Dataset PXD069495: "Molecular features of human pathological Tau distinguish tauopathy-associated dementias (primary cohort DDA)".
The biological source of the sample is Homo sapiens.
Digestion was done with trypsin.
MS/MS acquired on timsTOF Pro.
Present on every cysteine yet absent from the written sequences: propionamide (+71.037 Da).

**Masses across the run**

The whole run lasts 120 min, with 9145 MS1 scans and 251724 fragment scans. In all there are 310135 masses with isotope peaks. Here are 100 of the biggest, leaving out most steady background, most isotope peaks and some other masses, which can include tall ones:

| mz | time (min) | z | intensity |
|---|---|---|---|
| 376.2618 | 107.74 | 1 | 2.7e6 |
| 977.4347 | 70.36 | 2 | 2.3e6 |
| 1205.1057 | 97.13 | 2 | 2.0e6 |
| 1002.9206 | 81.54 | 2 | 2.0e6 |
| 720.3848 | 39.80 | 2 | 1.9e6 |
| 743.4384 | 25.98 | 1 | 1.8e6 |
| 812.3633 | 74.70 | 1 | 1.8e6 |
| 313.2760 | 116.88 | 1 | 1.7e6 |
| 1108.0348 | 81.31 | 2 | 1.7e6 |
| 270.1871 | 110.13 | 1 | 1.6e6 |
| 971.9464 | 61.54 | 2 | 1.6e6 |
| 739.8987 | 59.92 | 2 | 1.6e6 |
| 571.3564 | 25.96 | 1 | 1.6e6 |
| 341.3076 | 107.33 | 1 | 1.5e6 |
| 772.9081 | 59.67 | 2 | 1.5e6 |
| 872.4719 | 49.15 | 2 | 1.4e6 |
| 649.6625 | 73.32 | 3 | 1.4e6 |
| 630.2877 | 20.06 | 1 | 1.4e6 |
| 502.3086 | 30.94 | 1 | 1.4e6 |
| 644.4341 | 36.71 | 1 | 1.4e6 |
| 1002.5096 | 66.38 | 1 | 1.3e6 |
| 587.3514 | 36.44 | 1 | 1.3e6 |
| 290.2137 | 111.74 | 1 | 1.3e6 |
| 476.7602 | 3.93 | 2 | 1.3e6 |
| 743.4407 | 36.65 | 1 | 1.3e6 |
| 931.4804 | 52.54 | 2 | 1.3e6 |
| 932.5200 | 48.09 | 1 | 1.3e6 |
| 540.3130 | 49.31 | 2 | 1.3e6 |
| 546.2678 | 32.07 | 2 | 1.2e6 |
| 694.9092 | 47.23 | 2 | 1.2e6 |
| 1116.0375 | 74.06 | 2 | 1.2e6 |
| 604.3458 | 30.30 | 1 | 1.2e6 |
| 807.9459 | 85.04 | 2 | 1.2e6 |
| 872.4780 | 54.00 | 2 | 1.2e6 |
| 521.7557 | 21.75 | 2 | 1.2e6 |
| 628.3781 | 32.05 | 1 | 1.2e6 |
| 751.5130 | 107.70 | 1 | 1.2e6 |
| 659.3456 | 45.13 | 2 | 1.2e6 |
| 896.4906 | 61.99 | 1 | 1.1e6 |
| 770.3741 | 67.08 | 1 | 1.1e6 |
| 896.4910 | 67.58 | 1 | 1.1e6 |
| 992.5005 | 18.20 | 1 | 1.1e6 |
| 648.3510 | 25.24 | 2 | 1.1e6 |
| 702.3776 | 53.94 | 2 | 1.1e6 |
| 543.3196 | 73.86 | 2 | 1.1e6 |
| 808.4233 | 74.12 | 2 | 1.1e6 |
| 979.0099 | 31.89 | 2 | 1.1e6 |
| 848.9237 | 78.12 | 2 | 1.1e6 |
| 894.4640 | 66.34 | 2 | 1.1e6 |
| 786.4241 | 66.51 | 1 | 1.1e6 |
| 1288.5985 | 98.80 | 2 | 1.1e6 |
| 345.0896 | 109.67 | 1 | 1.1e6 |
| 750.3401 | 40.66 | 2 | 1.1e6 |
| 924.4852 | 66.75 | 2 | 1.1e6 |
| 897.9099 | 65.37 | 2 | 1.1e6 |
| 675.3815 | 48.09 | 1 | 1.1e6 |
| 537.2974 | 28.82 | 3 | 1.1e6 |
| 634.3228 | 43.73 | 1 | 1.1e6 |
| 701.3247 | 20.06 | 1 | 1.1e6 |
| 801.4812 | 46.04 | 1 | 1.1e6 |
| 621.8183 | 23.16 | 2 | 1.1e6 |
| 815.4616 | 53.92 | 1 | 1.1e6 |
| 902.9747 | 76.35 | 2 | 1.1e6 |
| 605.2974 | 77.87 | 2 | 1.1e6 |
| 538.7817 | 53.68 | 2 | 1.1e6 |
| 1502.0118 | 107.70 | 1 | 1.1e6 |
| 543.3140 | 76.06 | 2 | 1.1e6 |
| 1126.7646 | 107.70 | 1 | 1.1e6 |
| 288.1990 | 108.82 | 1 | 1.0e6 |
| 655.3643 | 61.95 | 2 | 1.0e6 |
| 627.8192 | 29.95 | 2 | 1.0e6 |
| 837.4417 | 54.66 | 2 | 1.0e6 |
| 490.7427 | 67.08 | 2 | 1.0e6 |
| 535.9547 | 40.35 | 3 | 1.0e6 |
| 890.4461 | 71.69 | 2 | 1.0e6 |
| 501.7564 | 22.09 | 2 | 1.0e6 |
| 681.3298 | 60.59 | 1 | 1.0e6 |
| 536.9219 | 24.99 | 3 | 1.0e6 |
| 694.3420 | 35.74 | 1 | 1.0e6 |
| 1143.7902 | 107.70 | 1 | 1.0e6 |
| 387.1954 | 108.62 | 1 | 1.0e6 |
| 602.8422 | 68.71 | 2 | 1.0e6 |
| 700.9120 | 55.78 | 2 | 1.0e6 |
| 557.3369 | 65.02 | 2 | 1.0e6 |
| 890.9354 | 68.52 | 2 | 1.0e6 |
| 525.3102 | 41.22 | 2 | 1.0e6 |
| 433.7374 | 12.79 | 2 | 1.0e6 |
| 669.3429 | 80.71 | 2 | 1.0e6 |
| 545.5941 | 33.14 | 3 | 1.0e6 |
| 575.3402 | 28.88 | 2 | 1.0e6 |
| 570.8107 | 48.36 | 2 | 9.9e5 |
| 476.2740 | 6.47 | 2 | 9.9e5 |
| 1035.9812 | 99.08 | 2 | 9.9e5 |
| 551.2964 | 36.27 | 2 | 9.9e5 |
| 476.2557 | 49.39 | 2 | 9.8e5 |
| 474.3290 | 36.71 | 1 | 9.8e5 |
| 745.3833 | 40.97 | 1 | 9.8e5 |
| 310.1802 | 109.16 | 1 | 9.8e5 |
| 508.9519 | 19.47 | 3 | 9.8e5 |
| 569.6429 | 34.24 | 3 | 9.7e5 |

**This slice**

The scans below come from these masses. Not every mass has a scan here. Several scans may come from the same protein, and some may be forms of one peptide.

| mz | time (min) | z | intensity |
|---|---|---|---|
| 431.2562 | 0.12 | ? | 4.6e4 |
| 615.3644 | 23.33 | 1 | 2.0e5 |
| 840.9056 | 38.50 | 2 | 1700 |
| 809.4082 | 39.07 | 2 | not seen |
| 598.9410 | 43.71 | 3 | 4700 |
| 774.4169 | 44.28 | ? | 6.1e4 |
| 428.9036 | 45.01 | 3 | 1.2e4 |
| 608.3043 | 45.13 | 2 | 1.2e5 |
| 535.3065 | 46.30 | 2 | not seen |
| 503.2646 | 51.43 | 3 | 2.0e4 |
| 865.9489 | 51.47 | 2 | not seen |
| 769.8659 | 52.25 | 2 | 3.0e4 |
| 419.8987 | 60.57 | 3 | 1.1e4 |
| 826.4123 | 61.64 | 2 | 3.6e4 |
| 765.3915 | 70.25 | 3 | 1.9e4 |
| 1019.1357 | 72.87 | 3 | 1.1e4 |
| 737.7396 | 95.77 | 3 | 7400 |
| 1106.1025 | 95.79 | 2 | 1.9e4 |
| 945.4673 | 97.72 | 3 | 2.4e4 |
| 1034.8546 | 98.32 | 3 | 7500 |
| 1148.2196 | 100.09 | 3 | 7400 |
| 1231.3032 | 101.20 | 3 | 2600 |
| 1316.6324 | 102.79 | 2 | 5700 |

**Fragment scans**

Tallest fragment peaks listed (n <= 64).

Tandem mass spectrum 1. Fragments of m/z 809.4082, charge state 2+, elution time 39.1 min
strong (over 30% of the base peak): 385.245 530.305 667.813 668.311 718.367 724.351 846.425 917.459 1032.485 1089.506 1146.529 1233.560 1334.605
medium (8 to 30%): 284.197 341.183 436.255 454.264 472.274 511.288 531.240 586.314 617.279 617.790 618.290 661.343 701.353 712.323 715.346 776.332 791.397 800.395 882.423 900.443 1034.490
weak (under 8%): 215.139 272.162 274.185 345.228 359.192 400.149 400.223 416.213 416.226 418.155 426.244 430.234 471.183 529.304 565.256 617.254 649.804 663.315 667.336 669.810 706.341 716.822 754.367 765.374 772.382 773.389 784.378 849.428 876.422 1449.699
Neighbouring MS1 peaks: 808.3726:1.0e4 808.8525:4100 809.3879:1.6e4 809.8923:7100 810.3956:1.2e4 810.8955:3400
Fragment annotation: y12+ (1146.529), y7+ (718.367), y13+ (1233.560), y8+ (846.425), y15++ (724.351), y5+ (530.305), y9+ (917.459), y14++ 13C (668.311), y14+ (1334.605), y11+ (1089.506), y10+ (1032.485), b4+ (385.245), y14++ (667.813), b5-H2O+ (454.264), precursor-H2O++ (800.395), y15-H2O++ (715.346), b8+ (701.353), y6+ (661.343), b10+ (900.443), b3+ (284.197), b5+ (472.274), b6-H2O+ (511.288), y13++ (617.279), b10-H2O+ (882.423), b7+ (586.314), b6+ (529.304), LTSG internal (359.192), b9-H2O+ (754.367), LT internal (215.139), y16-NH3++ (765.374), y2+ (274.185), b9+ (772.382), y3+ (345.228), y12-NH3++ (565.256)
Top candidate: AVLTSGGDAQGMNAAVR
Estimated confidence: very high
Not ruled out: none
Protein: ATP-dependent 6-phosphofructokinase, muscle type (PFKM, P08237)

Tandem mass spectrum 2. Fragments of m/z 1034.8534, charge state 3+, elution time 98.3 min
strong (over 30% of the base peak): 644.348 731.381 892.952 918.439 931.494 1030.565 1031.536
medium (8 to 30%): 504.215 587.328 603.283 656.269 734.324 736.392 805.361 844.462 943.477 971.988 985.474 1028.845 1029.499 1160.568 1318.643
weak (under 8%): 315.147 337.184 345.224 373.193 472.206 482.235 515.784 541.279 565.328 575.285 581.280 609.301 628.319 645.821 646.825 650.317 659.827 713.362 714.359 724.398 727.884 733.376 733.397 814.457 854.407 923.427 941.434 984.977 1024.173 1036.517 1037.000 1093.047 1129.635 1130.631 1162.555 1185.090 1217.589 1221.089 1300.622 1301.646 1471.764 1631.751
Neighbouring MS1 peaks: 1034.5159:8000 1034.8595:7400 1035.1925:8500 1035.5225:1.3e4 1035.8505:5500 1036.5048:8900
Fragment annotation: y7+ (731.381), y9+ (931.494), y6+ (644.348), b9+ (918.439), y17++ (892.952), b10+ (1031.536), y10+ (1030.565), b11+ (1160.568), y14++ (736.392), y8+ (844.462), b6+ (603.283), b8+ (805.361), b13+ (1318.643), b7+ (734.324), y19++ (971.988), y5+ (587.328), precursor-H2O+++ (1028.845), b5+ (504.215), y18++ (943.477), PDTPAC internal (656.269), y14+ (1471.764), y21++ (1093.047), y11+ 13C (1130.631), b12+ (1217.589), y11++ (565.328), y11+ (1129.635), y20++ (1036.517), y7-NH3+ (714.359), a6+ (575.285), y14-NH3++ (727.884), PACVV internal (541.279), y7-H2O+ (713.362), y3+ (345.224), CVV internal (373.193), b13-H2O+ (1300.622), b16+ (1631.751), y10++ (515.784)
Top candidate: M[Oxidation]GVEAVMALLEGTPDTPACVVSLSGNQAVR
Estimated confidence: very high
Not ruled out: none
Protein: ATP-dependent 6-phosphofructokinase, muscle type (PFKM, P08237)

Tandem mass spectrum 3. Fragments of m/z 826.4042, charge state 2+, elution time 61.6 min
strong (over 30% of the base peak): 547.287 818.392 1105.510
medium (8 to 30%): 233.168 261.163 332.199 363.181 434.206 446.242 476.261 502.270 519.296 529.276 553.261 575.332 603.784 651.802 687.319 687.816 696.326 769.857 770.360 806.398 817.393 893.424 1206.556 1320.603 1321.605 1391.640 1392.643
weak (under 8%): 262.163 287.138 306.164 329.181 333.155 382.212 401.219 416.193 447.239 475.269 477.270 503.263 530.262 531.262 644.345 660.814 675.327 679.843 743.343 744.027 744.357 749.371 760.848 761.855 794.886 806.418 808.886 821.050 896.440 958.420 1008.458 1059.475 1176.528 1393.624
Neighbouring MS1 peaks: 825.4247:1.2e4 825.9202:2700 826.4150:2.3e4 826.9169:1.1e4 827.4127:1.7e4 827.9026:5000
Fragment annotation: y10+ (1105.510), b5+ (547.287), precursor-H2O++ (817.393), b5-H2O+ (529.276), y10++ (553.261), y3+ (363.181), y13-NH3++ (687.816), y12-H2O++ (651.802), y11+ (1206.556), b2+ (261.163), y13+ 13C (1392.643), b4+ (446.242), y13+ (1391.640), b3+ (332.199), y4+ (476.261), y14++ 13C (770.360), y12+ 13C (1321.605), y14++ (769.857), FANT internal (434.206), y8+ (893.424), y11++ (603.784), y13++ (696.326), y5+ (575.332), y7+ (806.398), y13-H2O++ (687.319), y12+ (1320.603), a2+ (233.168), y9+ (1008.458), VLGM internal (401.219), FAN internal (333.155), y6+ (749.371), y14-H2O++ (760.848), b11+ (1176.528), y2+ (306.164), b5-NH3+ (530.262), b6+ (644.345), b10-H2O+ (1059.475), y12++ (660.814)
Top candidate: IFANTPDSGCVLGMR
Estimated confidence: very high
Not ruled out: none
Protein: ATP-dependent 6-phosphofructokinase, muscle type (PFKM, P08237)

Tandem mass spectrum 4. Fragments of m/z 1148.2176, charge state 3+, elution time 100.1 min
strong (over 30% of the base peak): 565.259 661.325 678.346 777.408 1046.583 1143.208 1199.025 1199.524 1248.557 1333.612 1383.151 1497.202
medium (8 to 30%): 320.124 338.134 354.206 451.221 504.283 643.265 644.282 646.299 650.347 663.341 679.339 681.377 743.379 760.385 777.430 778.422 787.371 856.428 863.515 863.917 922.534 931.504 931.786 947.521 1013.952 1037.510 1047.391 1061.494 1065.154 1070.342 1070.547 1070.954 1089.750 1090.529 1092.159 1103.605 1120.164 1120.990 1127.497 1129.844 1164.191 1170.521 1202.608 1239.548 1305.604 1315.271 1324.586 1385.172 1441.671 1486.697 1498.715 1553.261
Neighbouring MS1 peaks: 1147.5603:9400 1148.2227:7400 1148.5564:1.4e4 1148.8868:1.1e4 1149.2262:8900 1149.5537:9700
Fragment annotation: y22++ 13C (1199.524), y25++ (1333.612), b5+ (565.259), y26++ (1383.151), b6-NH3+ (661.325), b6+ (678.346), y22++ (1199.025), y23++ (1248.557), b7+ (777.408), b10+ (1046.583), y21++ (1170.521), y8+ (856.428), b3-H2O+ (320.124), b4+ (451.221), b9+ (947.521), b11+ (1103.605), y10+ (1070.547), a6+ (650.347), y23-H2O++ (1239.548), YLNI internal (504.283), b7-NH3+ (760.385), y29++ (1553.261), y25-H2O++ (1324.586), b3+ (338.134)
Top candidate: SSYLNIVGLVGSIDNDFCGTDMTIGTDSALHR
Estimated confidence: high
Not ruled out: none
Protein: ATP-dependent 6-phosphofructokinase, muscle type (PFKM, P08237)

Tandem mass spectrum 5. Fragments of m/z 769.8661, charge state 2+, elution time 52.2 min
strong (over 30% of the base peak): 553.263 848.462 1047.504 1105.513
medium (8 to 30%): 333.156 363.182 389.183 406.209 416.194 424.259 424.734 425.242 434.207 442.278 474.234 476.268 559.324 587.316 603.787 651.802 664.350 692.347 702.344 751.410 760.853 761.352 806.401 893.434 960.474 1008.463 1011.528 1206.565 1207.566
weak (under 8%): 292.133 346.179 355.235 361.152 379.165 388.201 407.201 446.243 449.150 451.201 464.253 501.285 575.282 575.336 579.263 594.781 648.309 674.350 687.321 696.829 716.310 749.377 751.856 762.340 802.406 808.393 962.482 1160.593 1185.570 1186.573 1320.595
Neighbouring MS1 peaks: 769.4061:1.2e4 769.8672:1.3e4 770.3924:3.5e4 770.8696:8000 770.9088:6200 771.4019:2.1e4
Compared with scan 3, the neutral mass is about 113.08 Da lighter. Shared peaks include scan 3's y7+, y8+, y9+, y10+, y10++, y11+, y11++ and y12+. Shifted by that mass: scan 3's b5+ to 434.207 (b4+ here).
Fragment annotation: y10+ (1105.513), y10++ (553.263), precursor-NH3++ (761.352), b4+ (434.207), y8+ (893.434), y12-H2O++ (651.802), b3+ (333.156), y3+ (363.182), precursor-H2O++ (760.853), y9+ (1008.463), y11++ (603.787), y11+ 13C (1207.566), y4+ (476.268), b4-H2O+ (416.194), y11+ (1206.565), a4+ (406.209), y7+ (806.401), y13-H2O++ (687.321), y6+ (749.377), y12+ (1320.595), y5+ (575.336), y11-H2O++ (594.781)
Top candidate: FANTPDSGCVLGMR
Estimated confidence: very high
Not ruled out: none
Protein: ATP-dependent 6-phosphofructokinase, muscle type (PFKM, P08237)

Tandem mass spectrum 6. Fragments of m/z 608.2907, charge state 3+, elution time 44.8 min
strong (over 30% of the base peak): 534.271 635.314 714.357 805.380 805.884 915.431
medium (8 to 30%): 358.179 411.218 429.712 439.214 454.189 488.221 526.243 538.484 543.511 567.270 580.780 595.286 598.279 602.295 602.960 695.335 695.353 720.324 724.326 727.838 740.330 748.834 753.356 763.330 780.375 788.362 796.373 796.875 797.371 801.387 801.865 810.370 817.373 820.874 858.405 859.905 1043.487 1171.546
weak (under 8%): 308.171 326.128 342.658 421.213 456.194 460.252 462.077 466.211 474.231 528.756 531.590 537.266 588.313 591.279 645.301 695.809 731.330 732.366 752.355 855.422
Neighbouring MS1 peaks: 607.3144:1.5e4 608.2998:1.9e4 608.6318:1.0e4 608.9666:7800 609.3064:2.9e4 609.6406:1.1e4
Fragment annotation: y15++ 13C (805.884), y4+ (534.271), y15++ (805.380), y9+ (915.431), y5+ (635.314), y6-H2O+ (714.357), y15-NH3++ 13C (797.371), y14++ (748.834), y7+ (801.387), y13++ (720.324), y15-NH3++ (796.875), b7+ (780.375), y8+ (858.405), y14-NH3++ (740.330), precursor-H2O+++ (602.295), y11+ (1171.546), y10+ (1043.487), y8++ (429.712), LGHM internal (439.214), y15-H2O++ (796.373), y6-NH3++ (358.179), GHMQ internal (454.189), y6+ (732.366), b13++ (645.301), GHM internal (326.128), b9-H2O++ (474.231), LGH internal (308.171)
Top candidate: NVLGHMQQGGS[Dehydrated]PTPFDR
Estimated confidence: moderate
Not ruled out: NVLGHMQQGGSPT[Dehydrated]PFDR [very low]
The peaks do not settle the modification site.
Protein: ATP-dependent 6-phosphofructokinase, muscle type (PFKM, P08237)

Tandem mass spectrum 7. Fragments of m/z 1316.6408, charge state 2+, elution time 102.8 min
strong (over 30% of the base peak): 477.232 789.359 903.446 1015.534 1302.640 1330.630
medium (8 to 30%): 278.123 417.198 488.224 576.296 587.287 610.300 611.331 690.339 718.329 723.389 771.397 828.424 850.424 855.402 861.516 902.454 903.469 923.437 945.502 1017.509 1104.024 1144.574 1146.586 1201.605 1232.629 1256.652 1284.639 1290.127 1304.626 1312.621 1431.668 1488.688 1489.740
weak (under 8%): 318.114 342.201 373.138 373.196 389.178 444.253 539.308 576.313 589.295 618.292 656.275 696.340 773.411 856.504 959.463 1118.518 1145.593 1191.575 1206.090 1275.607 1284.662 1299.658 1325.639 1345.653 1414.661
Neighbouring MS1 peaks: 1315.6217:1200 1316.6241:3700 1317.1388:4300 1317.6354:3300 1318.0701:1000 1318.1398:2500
Fragment annotation: y13+ (1330.630), b13+ (1302.640), b10+ (1015.534), b8+ (789.359), y5+ (477.232), b9+ (902.454), b11+ (1144.574), b6+ (587.287), b12+ (1201.605), y6+ (576.296), b7+ (718.329), y10+ (1017.509), b13-H2O+ (1284.639), y13-H2O+ (1312.621), b5+ (488.224), y15+ (1488.688), y14+ (1431.668), PDTPAC internal (656.275), y14-NH3+ (1414.661)
Top candidate: MGVEAVMALLEGTPDTPACVVSLSGN
Estimated confidence: high
Not ruled out: none
Protein: ATP-dependent 6-phosphofructokinase, muscle type (PFKM, P08237)

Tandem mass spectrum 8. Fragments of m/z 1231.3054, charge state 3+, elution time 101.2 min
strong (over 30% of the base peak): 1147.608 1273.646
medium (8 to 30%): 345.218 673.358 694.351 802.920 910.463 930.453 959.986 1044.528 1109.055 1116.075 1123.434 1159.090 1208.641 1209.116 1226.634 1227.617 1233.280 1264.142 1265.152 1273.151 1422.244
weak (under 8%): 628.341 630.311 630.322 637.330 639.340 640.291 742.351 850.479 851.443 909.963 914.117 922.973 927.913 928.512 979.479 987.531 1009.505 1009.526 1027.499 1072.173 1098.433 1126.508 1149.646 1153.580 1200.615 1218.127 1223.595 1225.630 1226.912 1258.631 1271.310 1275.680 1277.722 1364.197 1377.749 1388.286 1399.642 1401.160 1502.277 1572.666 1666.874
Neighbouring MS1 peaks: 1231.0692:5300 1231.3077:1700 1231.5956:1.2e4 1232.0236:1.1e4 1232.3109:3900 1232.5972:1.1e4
Fragment annotation: y11+ (1147.608), b22++ 13C (1273.646), b22++ (1273.151), b19++ (1109.055), b22-H2O++ (1264.142), b18++ (1044.528), b21++ (1209.116), y3+ (345.218), y6+ (694.351), b13++ (802.920), y26++ (1422.244), y12+ (1275.680), b10-H2O++ (630.322), y5+ (637.330), b15++ (909.963), y18-H2O++ (928.512), b21-NH3++ (1200.615), b10++ (639.340), precursor-NH3+++ (1225.630), y12-NH3+ (1258.631)
Top candidate: LIHEQDLEWLQQADVVVAEVTQPSLGVGYELGR
Estimated confidence: high
Not ruled out: none
Protein: 5-hydroxymethyl-dUMP N-hydrolase (DNPH1, O43598)

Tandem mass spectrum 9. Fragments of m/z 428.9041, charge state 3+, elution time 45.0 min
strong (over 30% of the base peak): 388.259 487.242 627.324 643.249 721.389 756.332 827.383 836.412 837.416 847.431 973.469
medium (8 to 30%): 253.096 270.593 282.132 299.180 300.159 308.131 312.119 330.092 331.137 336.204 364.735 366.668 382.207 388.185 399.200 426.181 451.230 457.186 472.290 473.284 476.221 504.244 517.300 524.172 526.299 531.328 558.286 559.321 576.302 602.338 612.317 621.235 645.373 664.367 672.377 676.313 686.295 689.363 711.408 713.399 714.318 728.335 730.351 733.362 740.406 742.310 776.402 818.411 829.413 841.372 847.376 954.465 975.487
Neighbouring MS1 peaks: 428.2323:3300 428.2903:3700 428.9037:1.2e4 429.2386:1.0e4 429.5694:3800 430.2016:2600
Fragment annotation: y9++ (487.242), y8+ 13C (837.416), y8+ (836.412), y7+ (721.389), y4+ (388.259), y9+ (973.469), y5+ (517.300), b9+ (954.465), HDGF internal (457.186), y8-H2O+ (818.411), y6+ (664.367), VVHD internal (451.230), VVH internal (336.204)
Top candidate: LVVHDGFEGLAK
Estimated confidence: very high
Not ruled out: none
Protein: ATP-dependent 6-phosphofructokinase, muscle type (PFKM, P08237)

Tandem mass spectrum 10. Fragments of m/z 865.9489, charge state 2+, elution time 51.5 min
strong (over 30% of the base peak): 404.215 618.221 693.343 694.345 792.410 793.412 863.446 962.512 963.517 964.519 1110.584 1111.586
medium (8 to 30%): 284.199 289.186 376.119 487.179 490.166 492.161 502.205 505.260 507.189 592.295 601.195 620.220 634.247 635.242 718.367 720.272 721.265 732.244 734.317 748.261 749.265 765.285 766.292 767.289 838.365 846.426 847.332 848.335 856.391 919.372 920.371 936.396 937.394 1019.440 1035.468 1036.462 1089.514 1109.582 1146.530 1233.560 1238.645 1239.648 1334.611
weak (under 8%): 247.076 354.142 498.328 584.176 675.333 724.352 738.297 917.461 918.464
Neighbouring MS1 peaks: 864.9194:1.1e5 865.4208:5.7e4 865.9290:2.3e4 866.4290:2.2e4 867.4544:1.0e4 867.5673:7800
Against scan 1, the neutral mass is about 113.08 Da heavier. The peaks in common include scan 1's y7+, y8+, y9+, y11+, y12+, y13+, y14+ and y15++. Moved by the same mass: that scan's b4+ to 498.328 (b5+ here).
Fragment annotation: y13+ (1233.560), y7+ (718.367), y14+ (1334.611), y12+ (1146.530), y8+ (846.426), b3+ (284.199), y11+ (1089.514), y15++ (724.352), y9+ 13C (918.464), b5+ (498.328), y9+ (917.461)
Top candidate: IAVLTSGGDAQGMNAAVR
Estimated confidence: high
Not ruled out: none
Protein: ATP-dependent 6-phosphofructokinase, muscle type (PFKM, P08237)

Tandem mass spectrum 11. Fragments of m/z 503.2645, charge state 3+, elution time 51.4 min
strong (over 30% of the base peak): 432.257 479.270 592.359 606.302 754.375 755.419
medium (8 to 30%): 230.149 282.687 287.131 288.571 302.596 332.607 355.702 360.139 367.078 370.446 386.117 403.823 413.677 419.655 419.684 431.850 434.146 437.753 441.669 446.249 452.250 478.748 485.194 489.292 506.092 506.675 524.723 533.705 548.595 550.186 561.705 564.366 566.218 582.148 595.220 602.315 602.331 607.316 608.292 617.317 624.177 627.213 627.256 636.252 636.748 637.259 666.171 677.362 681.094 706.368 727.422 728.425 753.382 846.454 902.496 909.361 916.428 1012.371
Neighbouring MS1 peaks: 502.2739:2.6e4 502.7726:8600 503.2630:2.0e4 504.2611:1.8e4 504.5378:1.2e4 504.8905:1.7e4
Fragment annotation: y5+ (606.302), y4+ (432.257), b6+ (592.359), b7+ (755.419), b5+ (479.270), y6+ (753.382), y7+ (916.428), y11++ (677.362), a6+ (564.366), a7+ (727.422), b8+ (902.496)
Top candidate: PGRPALYFCGSIR
Estimated confidence: very high
Not ruled out: none
Protein: 5-hydroxymethyl-dUMP N-hydrolase (DNPH1, O43598)

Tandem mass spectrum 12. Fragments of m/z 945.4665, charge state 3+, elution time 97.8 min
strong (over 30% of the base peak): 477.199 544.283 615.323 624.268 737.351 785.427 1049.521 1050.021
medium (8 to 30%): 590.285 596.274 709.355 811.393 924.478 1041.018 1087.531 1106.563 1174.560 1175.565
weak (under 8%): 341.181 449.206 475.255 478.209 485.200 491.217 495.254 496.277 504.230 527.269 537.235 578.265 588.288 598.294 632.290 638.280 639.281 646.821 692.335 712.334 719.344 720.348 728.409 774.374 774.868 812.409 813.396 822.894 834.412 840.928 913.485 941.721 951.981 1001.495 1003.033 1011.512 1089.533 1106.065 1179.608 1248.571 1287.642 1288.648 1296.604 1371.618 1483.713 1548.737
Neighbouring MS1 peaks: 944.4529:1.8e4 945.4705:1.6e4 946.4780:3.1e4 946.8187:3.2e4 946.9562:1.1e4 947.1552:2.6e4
Fragment annotation: y20++ 13C (1050.021), b5+ (624.268), y5+ (544.283), b6+ (737.351), y20++ (1049.521), y6+ (615.323), b4+ (477.199), y8+ (785.427), a6+ (709.355), a5+ (596.274), y11+ (1174.560), y10+ (1087.531), y20-NH3++ (1041.018), y9+ (913.485), PGSDQ internal (485.200), y7+ (728.409), b6-H2O+ (719.344), y12+ (1287.642), b7+ (834.412), y21++ (1106.065), a4+ (449.206), y6-NH3+ (598.294), y22++ (1179.608)
Top candidate: DVFDFIPGSDQLNVISCQGLAPSQGR
Estimated confidence: high
Not ruled out: none
Protein: Collagen alpha-1(VI) chain (COL6A1, P12109)

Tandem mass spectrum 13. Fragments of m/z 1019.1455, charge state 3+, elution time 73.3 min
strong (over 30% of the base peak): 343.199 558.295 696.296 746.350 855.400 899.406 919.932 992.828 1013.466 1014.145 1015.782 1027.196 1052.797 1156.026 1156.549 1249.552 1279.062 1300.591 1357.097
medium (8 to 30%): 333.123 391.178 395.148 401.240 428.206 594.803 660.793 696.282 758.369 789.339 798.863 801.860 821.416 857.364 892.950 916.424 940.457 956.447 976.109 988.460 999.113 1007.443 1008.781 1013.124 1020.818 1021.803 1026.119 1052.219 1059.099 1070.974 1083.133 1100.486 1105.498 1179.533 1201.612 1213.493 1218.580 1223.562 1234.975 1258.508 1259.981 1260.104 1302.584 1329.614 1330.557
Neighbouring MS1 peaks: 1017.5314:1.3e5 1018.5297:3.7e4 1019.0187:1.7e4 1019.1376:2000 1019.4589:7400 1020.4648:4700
Fragment annotation: b24++ (1357.097), precursor-NH3+++ (1013.466), y5+ (558.295), y7+ (746.350), b22++ (1249.552), y3+ (343.199), precursor-H2O+++ (1013.124), y11+ (1218.580), y12-H2O+ (1329.614), y12-NH3+ (1330.557), b14-H2O++ (789.339)
Top candidate: KSEDEEDAAKDTYIIECQGIGMTNPNL
Estimated confidence: low
Not ruled out: none
Protein: RNA 3'-terminal phosphate cyclase (RTCA, O00442), if the peptide is right

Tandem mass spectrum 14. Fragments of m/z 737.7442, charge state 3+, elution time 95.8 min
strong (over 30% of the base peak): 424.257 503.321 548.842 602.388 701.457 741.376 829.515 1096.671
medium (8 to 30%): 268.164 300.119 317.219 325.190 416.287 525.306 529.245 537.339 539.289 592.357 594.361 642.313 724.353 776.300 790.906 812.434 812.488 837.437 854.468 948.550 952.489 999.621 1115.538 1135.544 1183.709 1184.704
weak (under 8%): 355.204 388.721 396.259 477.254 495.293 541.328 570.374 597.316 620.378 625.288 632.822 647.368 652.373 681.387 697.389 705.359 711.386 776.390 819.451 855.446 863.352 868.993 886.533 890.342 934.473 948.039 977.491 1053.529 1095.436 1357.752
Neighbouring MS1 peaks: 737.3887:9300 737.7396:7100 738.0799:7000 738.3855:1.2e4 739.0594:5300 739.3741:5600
Fragment annotation: y8+ (829.515), y7+ (701.457), y11+ (1096.671), y11++ (548.842), y6+ (602.388), b7+ (741.376), PLNV internal (424.257), y5+ (503.321), y10+ (999.621), PLNVL internal (537.339), y12++ (592.357), b3-H2O+ (300.119), y12+ 13C (1184.704), y12+ (1183.709), b7-NH3+ (724.353), b6+ (642.313), y3+ (317.219), PLN internal (325.190), y8-NH3+ (812.488), PGIQVV internal (594.361), b8+ (854.468), b10+ (1115.538), y4+ (416.287), PGI internal (268.164), b8-NH3+ (837.437), b6-NH3+ (625.288), PLNVLC internal (711.386), y13+ (1357.752), PGIQV internal (495.293)
Top candidate: DTTPLNVLCSPGIQVVSVGIK
Estimated confidence: very high
Not ruled out: none
Protein: Collagen alpha-1(VI) chain (COL6A1, P12109)

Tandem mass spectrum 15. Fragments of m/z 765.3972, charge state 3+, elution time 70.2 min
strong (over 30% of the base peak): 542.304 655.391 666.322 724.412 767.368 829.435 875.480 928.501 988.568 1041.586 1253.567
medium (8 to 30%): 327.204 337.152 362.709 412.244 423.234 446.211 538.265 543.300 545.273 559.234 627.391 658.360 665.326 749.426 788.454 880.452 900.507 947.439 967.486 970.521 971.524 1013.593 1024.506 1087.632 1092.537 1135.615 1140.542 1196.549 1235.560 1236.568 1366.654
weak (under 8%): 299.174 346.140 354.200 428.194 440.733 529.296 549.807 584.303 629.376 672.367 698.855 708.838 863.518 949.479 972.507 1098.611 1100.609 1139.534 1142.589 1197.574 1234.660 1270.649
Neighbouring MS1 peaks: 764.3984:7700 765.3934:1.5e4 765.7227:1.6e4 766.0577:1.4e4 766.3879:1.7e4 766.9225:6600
Fragment annotation: b8+ (928.501), y6+ (666.322), y7+ (767.368), b7+ (829.435), y13+ (1253.567), b6+ (655.391), b5+ (542.304), b9+ (1041.586), a8+ (900.507), y8+ (880.452), y10+ (1024.506), y3+ (423.234), a9+ (1013.593), y12+ (1196.549), y13-H2O+ 13C (1236.568), y13-H2O+ (1235.560), y14+ (1366.654), VIGG internal (327.204), y4+ (538.265), y9+ (967.486), y11+ 13C (1140.542), a6+ (627.391), y9-H2O+ (949.479), b10+ (1098.611), y11+ (1139.534), b12+ (1270.649), y8++ (440.733), b10++ (549.807), b14-H2O++ (698.855)
Top candidate: RGITNLCVIGGDGSLTGADTFR
Estimated confidence: very high
Not ruled out: none
Protein: ATP-dependent 6-phosphofructokinase, muscle type (PFKM, P08237)

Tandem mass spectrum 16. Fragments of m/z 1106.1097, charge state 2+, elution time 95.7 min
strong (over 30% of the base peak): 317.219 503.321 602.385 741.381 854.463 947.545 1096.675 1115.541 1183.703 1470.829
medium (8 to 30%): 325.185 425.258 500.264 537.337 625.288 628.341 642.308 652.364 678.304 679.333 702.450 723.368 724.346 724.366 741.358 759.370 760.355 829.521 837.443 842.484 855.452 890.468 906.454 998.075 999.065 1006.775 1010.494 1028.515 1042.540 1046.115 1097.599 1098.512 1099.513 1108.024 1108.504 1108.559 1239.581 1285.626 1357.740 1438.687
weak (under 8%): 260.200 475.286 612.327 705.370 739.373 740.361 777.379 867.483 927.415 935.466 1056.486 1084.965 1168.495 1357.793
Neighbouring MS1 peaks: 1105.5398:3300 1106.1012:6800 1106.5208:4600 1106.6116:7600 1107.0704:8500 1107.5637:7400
The same neutral mass as scan 14, in a different charge state and at about the same time. Shared peaks include scan 14's b10+, y3+, y5+, y6+, y8+, y11+, y12+ and y13+.
Fragment annotation: y18++ (947.545), b7+ (741.381), y11+ (1096.675), b8+ (854.463), y5+ (503.321), y14+ (1470.829), y12+ (1183.703), b10+ (1115.541), y6+ (602.385), y3+ (317.219), y13+ (1357.740), b6-NH3+ (625.288), precursor-NH3++ (1097.599), PLN internal (325.185), PLNVL internal (537.337), y16++ (842.484), b9+ (1028.515), b7-NH3+ (724.346), y19++ (998.075), b6+ (642.308), b7-H2O+ (723.368), b9-H2O+ (1010.494), y8+ (829.521), b10-NH3+ 13C (1099.513), b10-NH3+ (1098.512), b8-NH3+ (837.443), y2+ (260.200)
Top candidate: DTTPLNVLCSPGIQVVSVGIK
Estimated confidence: very high
Not ruled out: none
Protein: Collagen alpha-1(VI) chain (COL6A1, P12109)

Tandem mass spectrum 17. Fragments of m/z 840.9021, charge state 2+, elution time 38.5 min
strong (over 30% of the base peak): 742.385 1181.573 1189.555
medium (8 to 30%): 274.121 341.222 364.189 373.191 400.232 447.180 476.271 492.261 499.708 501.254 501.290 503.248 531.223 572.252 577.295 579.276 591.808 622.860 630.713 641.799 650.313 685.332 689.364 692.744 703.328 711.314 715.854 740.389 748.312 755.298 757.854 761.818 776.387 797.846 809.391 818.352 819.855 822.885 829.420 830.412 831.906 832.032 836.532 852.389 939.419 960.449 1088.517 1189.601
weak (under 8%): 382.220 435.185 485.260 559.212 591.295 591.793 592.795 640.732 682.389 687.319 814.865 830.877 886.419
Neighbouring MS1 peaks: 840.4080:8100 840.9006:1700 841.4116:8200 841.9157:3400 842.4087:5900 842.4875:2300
Fragment annotation: y7+ (742.385), y11+ (1189.555), y9+ (960.449), y3+ (400.232), y10+ (1088.517), y8+ (829.420), b3+ (364.189), y13++ (715.854), b8+ (939.419), b6-H2O+ (703.328), y12-H2O++ (650.313), precursor-H2O++ (831.906), b7+ (852.389), y3-H2O+ (382.220)
Top candidate: SYLQTQMSPGSTPQR
Estimated confidence: very high
Not ruled out: none
Protein: Peroxisomal acyl-coenzyme A oxidase 2 (ACOX2, Q99424)

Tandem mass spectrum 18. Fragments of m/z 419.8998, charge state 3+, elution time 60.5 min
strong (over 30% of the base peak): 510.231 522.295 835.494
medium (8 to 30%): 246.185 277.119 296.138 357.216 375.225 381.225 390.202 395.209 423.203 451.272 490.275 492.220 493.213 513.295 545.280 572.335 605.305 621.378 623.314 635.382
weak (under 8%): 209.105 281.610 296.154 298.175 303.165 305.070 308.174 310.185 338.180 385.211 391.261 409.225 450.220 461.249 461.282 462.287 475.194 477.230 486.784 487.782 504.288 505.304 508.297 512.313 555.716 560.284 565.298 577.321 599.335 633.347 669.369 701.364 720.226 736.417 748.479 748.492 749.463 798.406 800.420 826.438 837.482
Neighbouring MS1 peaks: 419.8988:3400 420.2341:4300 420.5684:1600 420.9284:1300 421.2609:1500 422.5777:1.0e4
Fragment annotation: y4+ (522.295), y7+ (835.494), b5+ (510.231), y3-H2O+ (357.216), b4+ (423.203), b6+ (623.314), IFE internal (390.202), b5-H2O+ (492.220), b6-H2O+ (605.305), y5+ (635.382), y2+ (246.185), AHS internal (296.138), y9-H2O++ (513.295), FE internal (277.119), a4+ (395.209), y3+ (375.225), HSII internal (451.272), AH internal (209.105), SIIF internal (461.282), AHSI internal (409.225), y4-H2O+ (504.288), y8++ (486.784), VAH internal (308.174), y6+ (748.479), b7+ (736.417)
Top candidate: DVAHSIIFEVK
Estimated confidence: very high
Not ruled out: none
Protein: Ubiquitin-like modifier-activating enzyme ATG7 (ATG7, O95352)

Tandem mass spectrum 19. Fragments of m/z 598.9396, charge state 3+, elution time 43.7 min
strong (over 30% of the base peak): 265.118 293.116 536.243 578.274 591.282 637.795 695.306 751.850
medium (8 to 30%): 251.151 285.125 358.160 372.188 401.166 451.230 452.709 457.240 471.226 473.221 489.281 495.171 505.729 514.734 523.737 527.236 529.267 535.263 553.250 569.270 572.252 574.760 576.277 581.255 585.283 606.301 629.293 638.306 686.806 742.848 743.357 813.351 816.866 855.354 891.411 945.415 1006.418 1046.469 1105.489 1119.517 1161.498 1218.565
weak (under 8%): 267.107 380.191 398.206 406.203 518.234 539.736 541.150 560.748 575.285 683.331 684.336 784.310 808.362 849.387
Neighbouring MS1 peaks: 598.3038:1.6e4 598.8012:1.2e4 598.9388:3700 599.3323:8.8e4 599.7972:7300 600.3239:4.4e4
Fragment annotation: y12++ (695.306), y13++ (751.850), a2+ (265.118), b2+ (293.116), y11++ (637.795), y4+ (535.263), y10++ (581.255), y8+ (945.415), y9++ (523.737), y9+ (1046.469), y5+ (606.301), y6+ (743.357), y10+ (1161.498), y8++ (473.221), AHLE internal (451.230), y13-H2O++ (742.848), y2+ (285.125), y6++ (372.188), y10-H2O++ (572.252), HL internal (251.151), y9-H2O++ (514.734), y3-H2O+ (380.191), b3+ (406.203), y2-H2O+ (267.107), y3+ (398.206)
Top candidate: YEIDLDTSDHAHLEH
Estimated confidence: very high
Not ruled out: none
Protein: ATP-dependent 6-phosphofructokinase, muscle type (PFKM, P08237)

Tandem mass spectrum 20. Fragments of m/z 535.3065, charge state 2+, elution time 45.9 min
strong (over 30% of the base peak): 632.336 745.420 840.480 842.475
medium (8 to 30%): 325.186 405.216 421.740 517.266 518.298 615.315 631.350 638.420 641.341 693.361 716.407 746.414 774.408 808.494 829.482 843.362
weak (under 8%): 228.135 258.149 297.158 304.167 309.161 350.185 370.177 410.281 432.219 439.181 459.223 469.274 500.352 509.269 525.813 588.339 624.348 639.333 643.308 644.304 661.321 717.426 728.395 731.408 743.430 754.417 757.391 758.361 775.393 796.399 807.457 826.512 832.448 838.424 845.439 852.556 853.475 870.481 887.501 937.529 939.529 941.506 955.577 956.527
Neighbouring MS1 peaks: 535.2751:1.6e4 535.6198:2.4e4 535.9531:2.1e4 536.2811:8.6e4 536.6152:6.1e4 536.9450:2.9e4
Fragment annotation: y7+ (842.475), y5+ (632.336), y6+ (745.420), y4+ (518.298), y5-NH3+ (615.315), y3+ (405.216), y7++ (421.740), b3+ (325.186), y6-NH3+ (728.395), y8+ (956.527), b2+ (228.135), y2+ (304.167)
Top candidate: LNPINLTER
Estimated confidence: very high
Not ruled out: none
Protein: RNA 3'-terminal phosphate cyclase (RTCA, O00442)

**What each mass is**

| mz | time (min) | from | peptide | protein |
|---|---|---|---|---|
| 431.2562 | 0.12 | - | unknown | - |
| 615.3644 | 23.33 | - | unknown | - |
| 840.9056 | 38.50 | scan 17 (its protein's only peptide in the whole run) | SYLQTQMSPGSTPQR | ACOX2 (rests on one peptide) |
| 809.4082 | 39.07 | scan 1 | AVLTSGGDAQGMNAAVR | PFKM |
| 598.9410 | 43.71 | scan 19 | YEIDLDTSDHAHLEH | PFKM |
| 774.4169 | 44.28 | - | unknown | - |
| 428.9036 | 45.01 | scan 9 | LVVHDGFEGLAK | PFKM |
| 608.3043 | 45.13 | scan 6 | NVLGHMQQGGS[Dehydrated]PTPFDR (site uncertain) | PFKM |
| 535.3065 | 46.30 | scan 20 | LNPINLTER | RTCA |
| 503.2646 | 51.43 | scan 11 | PGRPALYFCGSIR | DNPH1 |
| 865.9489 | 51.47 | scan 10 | IAVLTSGGDAQGMNAAVR | PFKM |
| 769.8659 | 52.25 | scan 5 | FANTPDSGCVLGMR | PFKM |
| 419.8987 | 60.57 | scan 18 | DVAHSIIFEVK | ATG7 |
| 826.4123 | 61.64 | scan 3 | IFANTPDSGCVLGMR | PFKM |
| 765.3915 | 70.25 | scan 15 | RGITNLCVIGGDGSLTGADTFR | PFKM |
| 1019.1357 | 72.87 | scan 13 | KSEDEEDAAKDTYIIECQGIGMTNPNL (uncertain) | RTCA, if the peptide is right |
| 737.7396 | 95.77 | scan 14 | DTTPLNVLCSPGIQVVSVGIK | COL6A1 |
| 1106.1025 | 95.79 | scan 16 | DTTPLNVLCSPGIQVVSVGIK | COL6A1 |
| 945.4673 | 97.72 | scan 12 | DVFDFIPGSDQLNVISCQGLAPSQGR | COL6A1 |
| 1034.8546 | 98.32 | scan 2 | M[Oxidation]GVEAVMALLEGTPDTPACVVSLSGNQAVR | PFKM |
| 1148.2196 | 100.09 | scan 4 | SSYLNIVGLVGSIDNDFCGTDMTIGTDSALHR | PFKM |
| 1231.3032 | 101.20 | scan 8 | LIHEQDLEWLQQADVVVAEVTQPSLGVGYELGR | DNPH1 |
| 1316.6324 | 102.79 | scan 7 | MGVEAVMALLEGTPDTPACVVSLSGN | PFKM |

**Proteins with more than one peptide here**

- Scans 1, 2, 3, 4, 5, 6, 7, 9, 10, 15 and 19: 11 peptides of ATP-dependent 6-phosphofructokinase, muscle type (PFKM, P08237). These scans cover residues 18-35, 108-129, 153-184, 316-345, 434-445, 657-673, 700-714 and 755-769 of its 780 residues.
- Scans 8 and 11: 2 peptides of 5-hydroxymethyl-dUMP N-hydrolase (DNPH1, O43598). These scans cover residues 18-30 and 75-107 of its 174 residues.
- Scans 12, 14 and 16: 2 peptides of Collagen alpha-1(VI) chain (COL6A1, P12109). These scans cover residues 737-783 of its 1028 residues.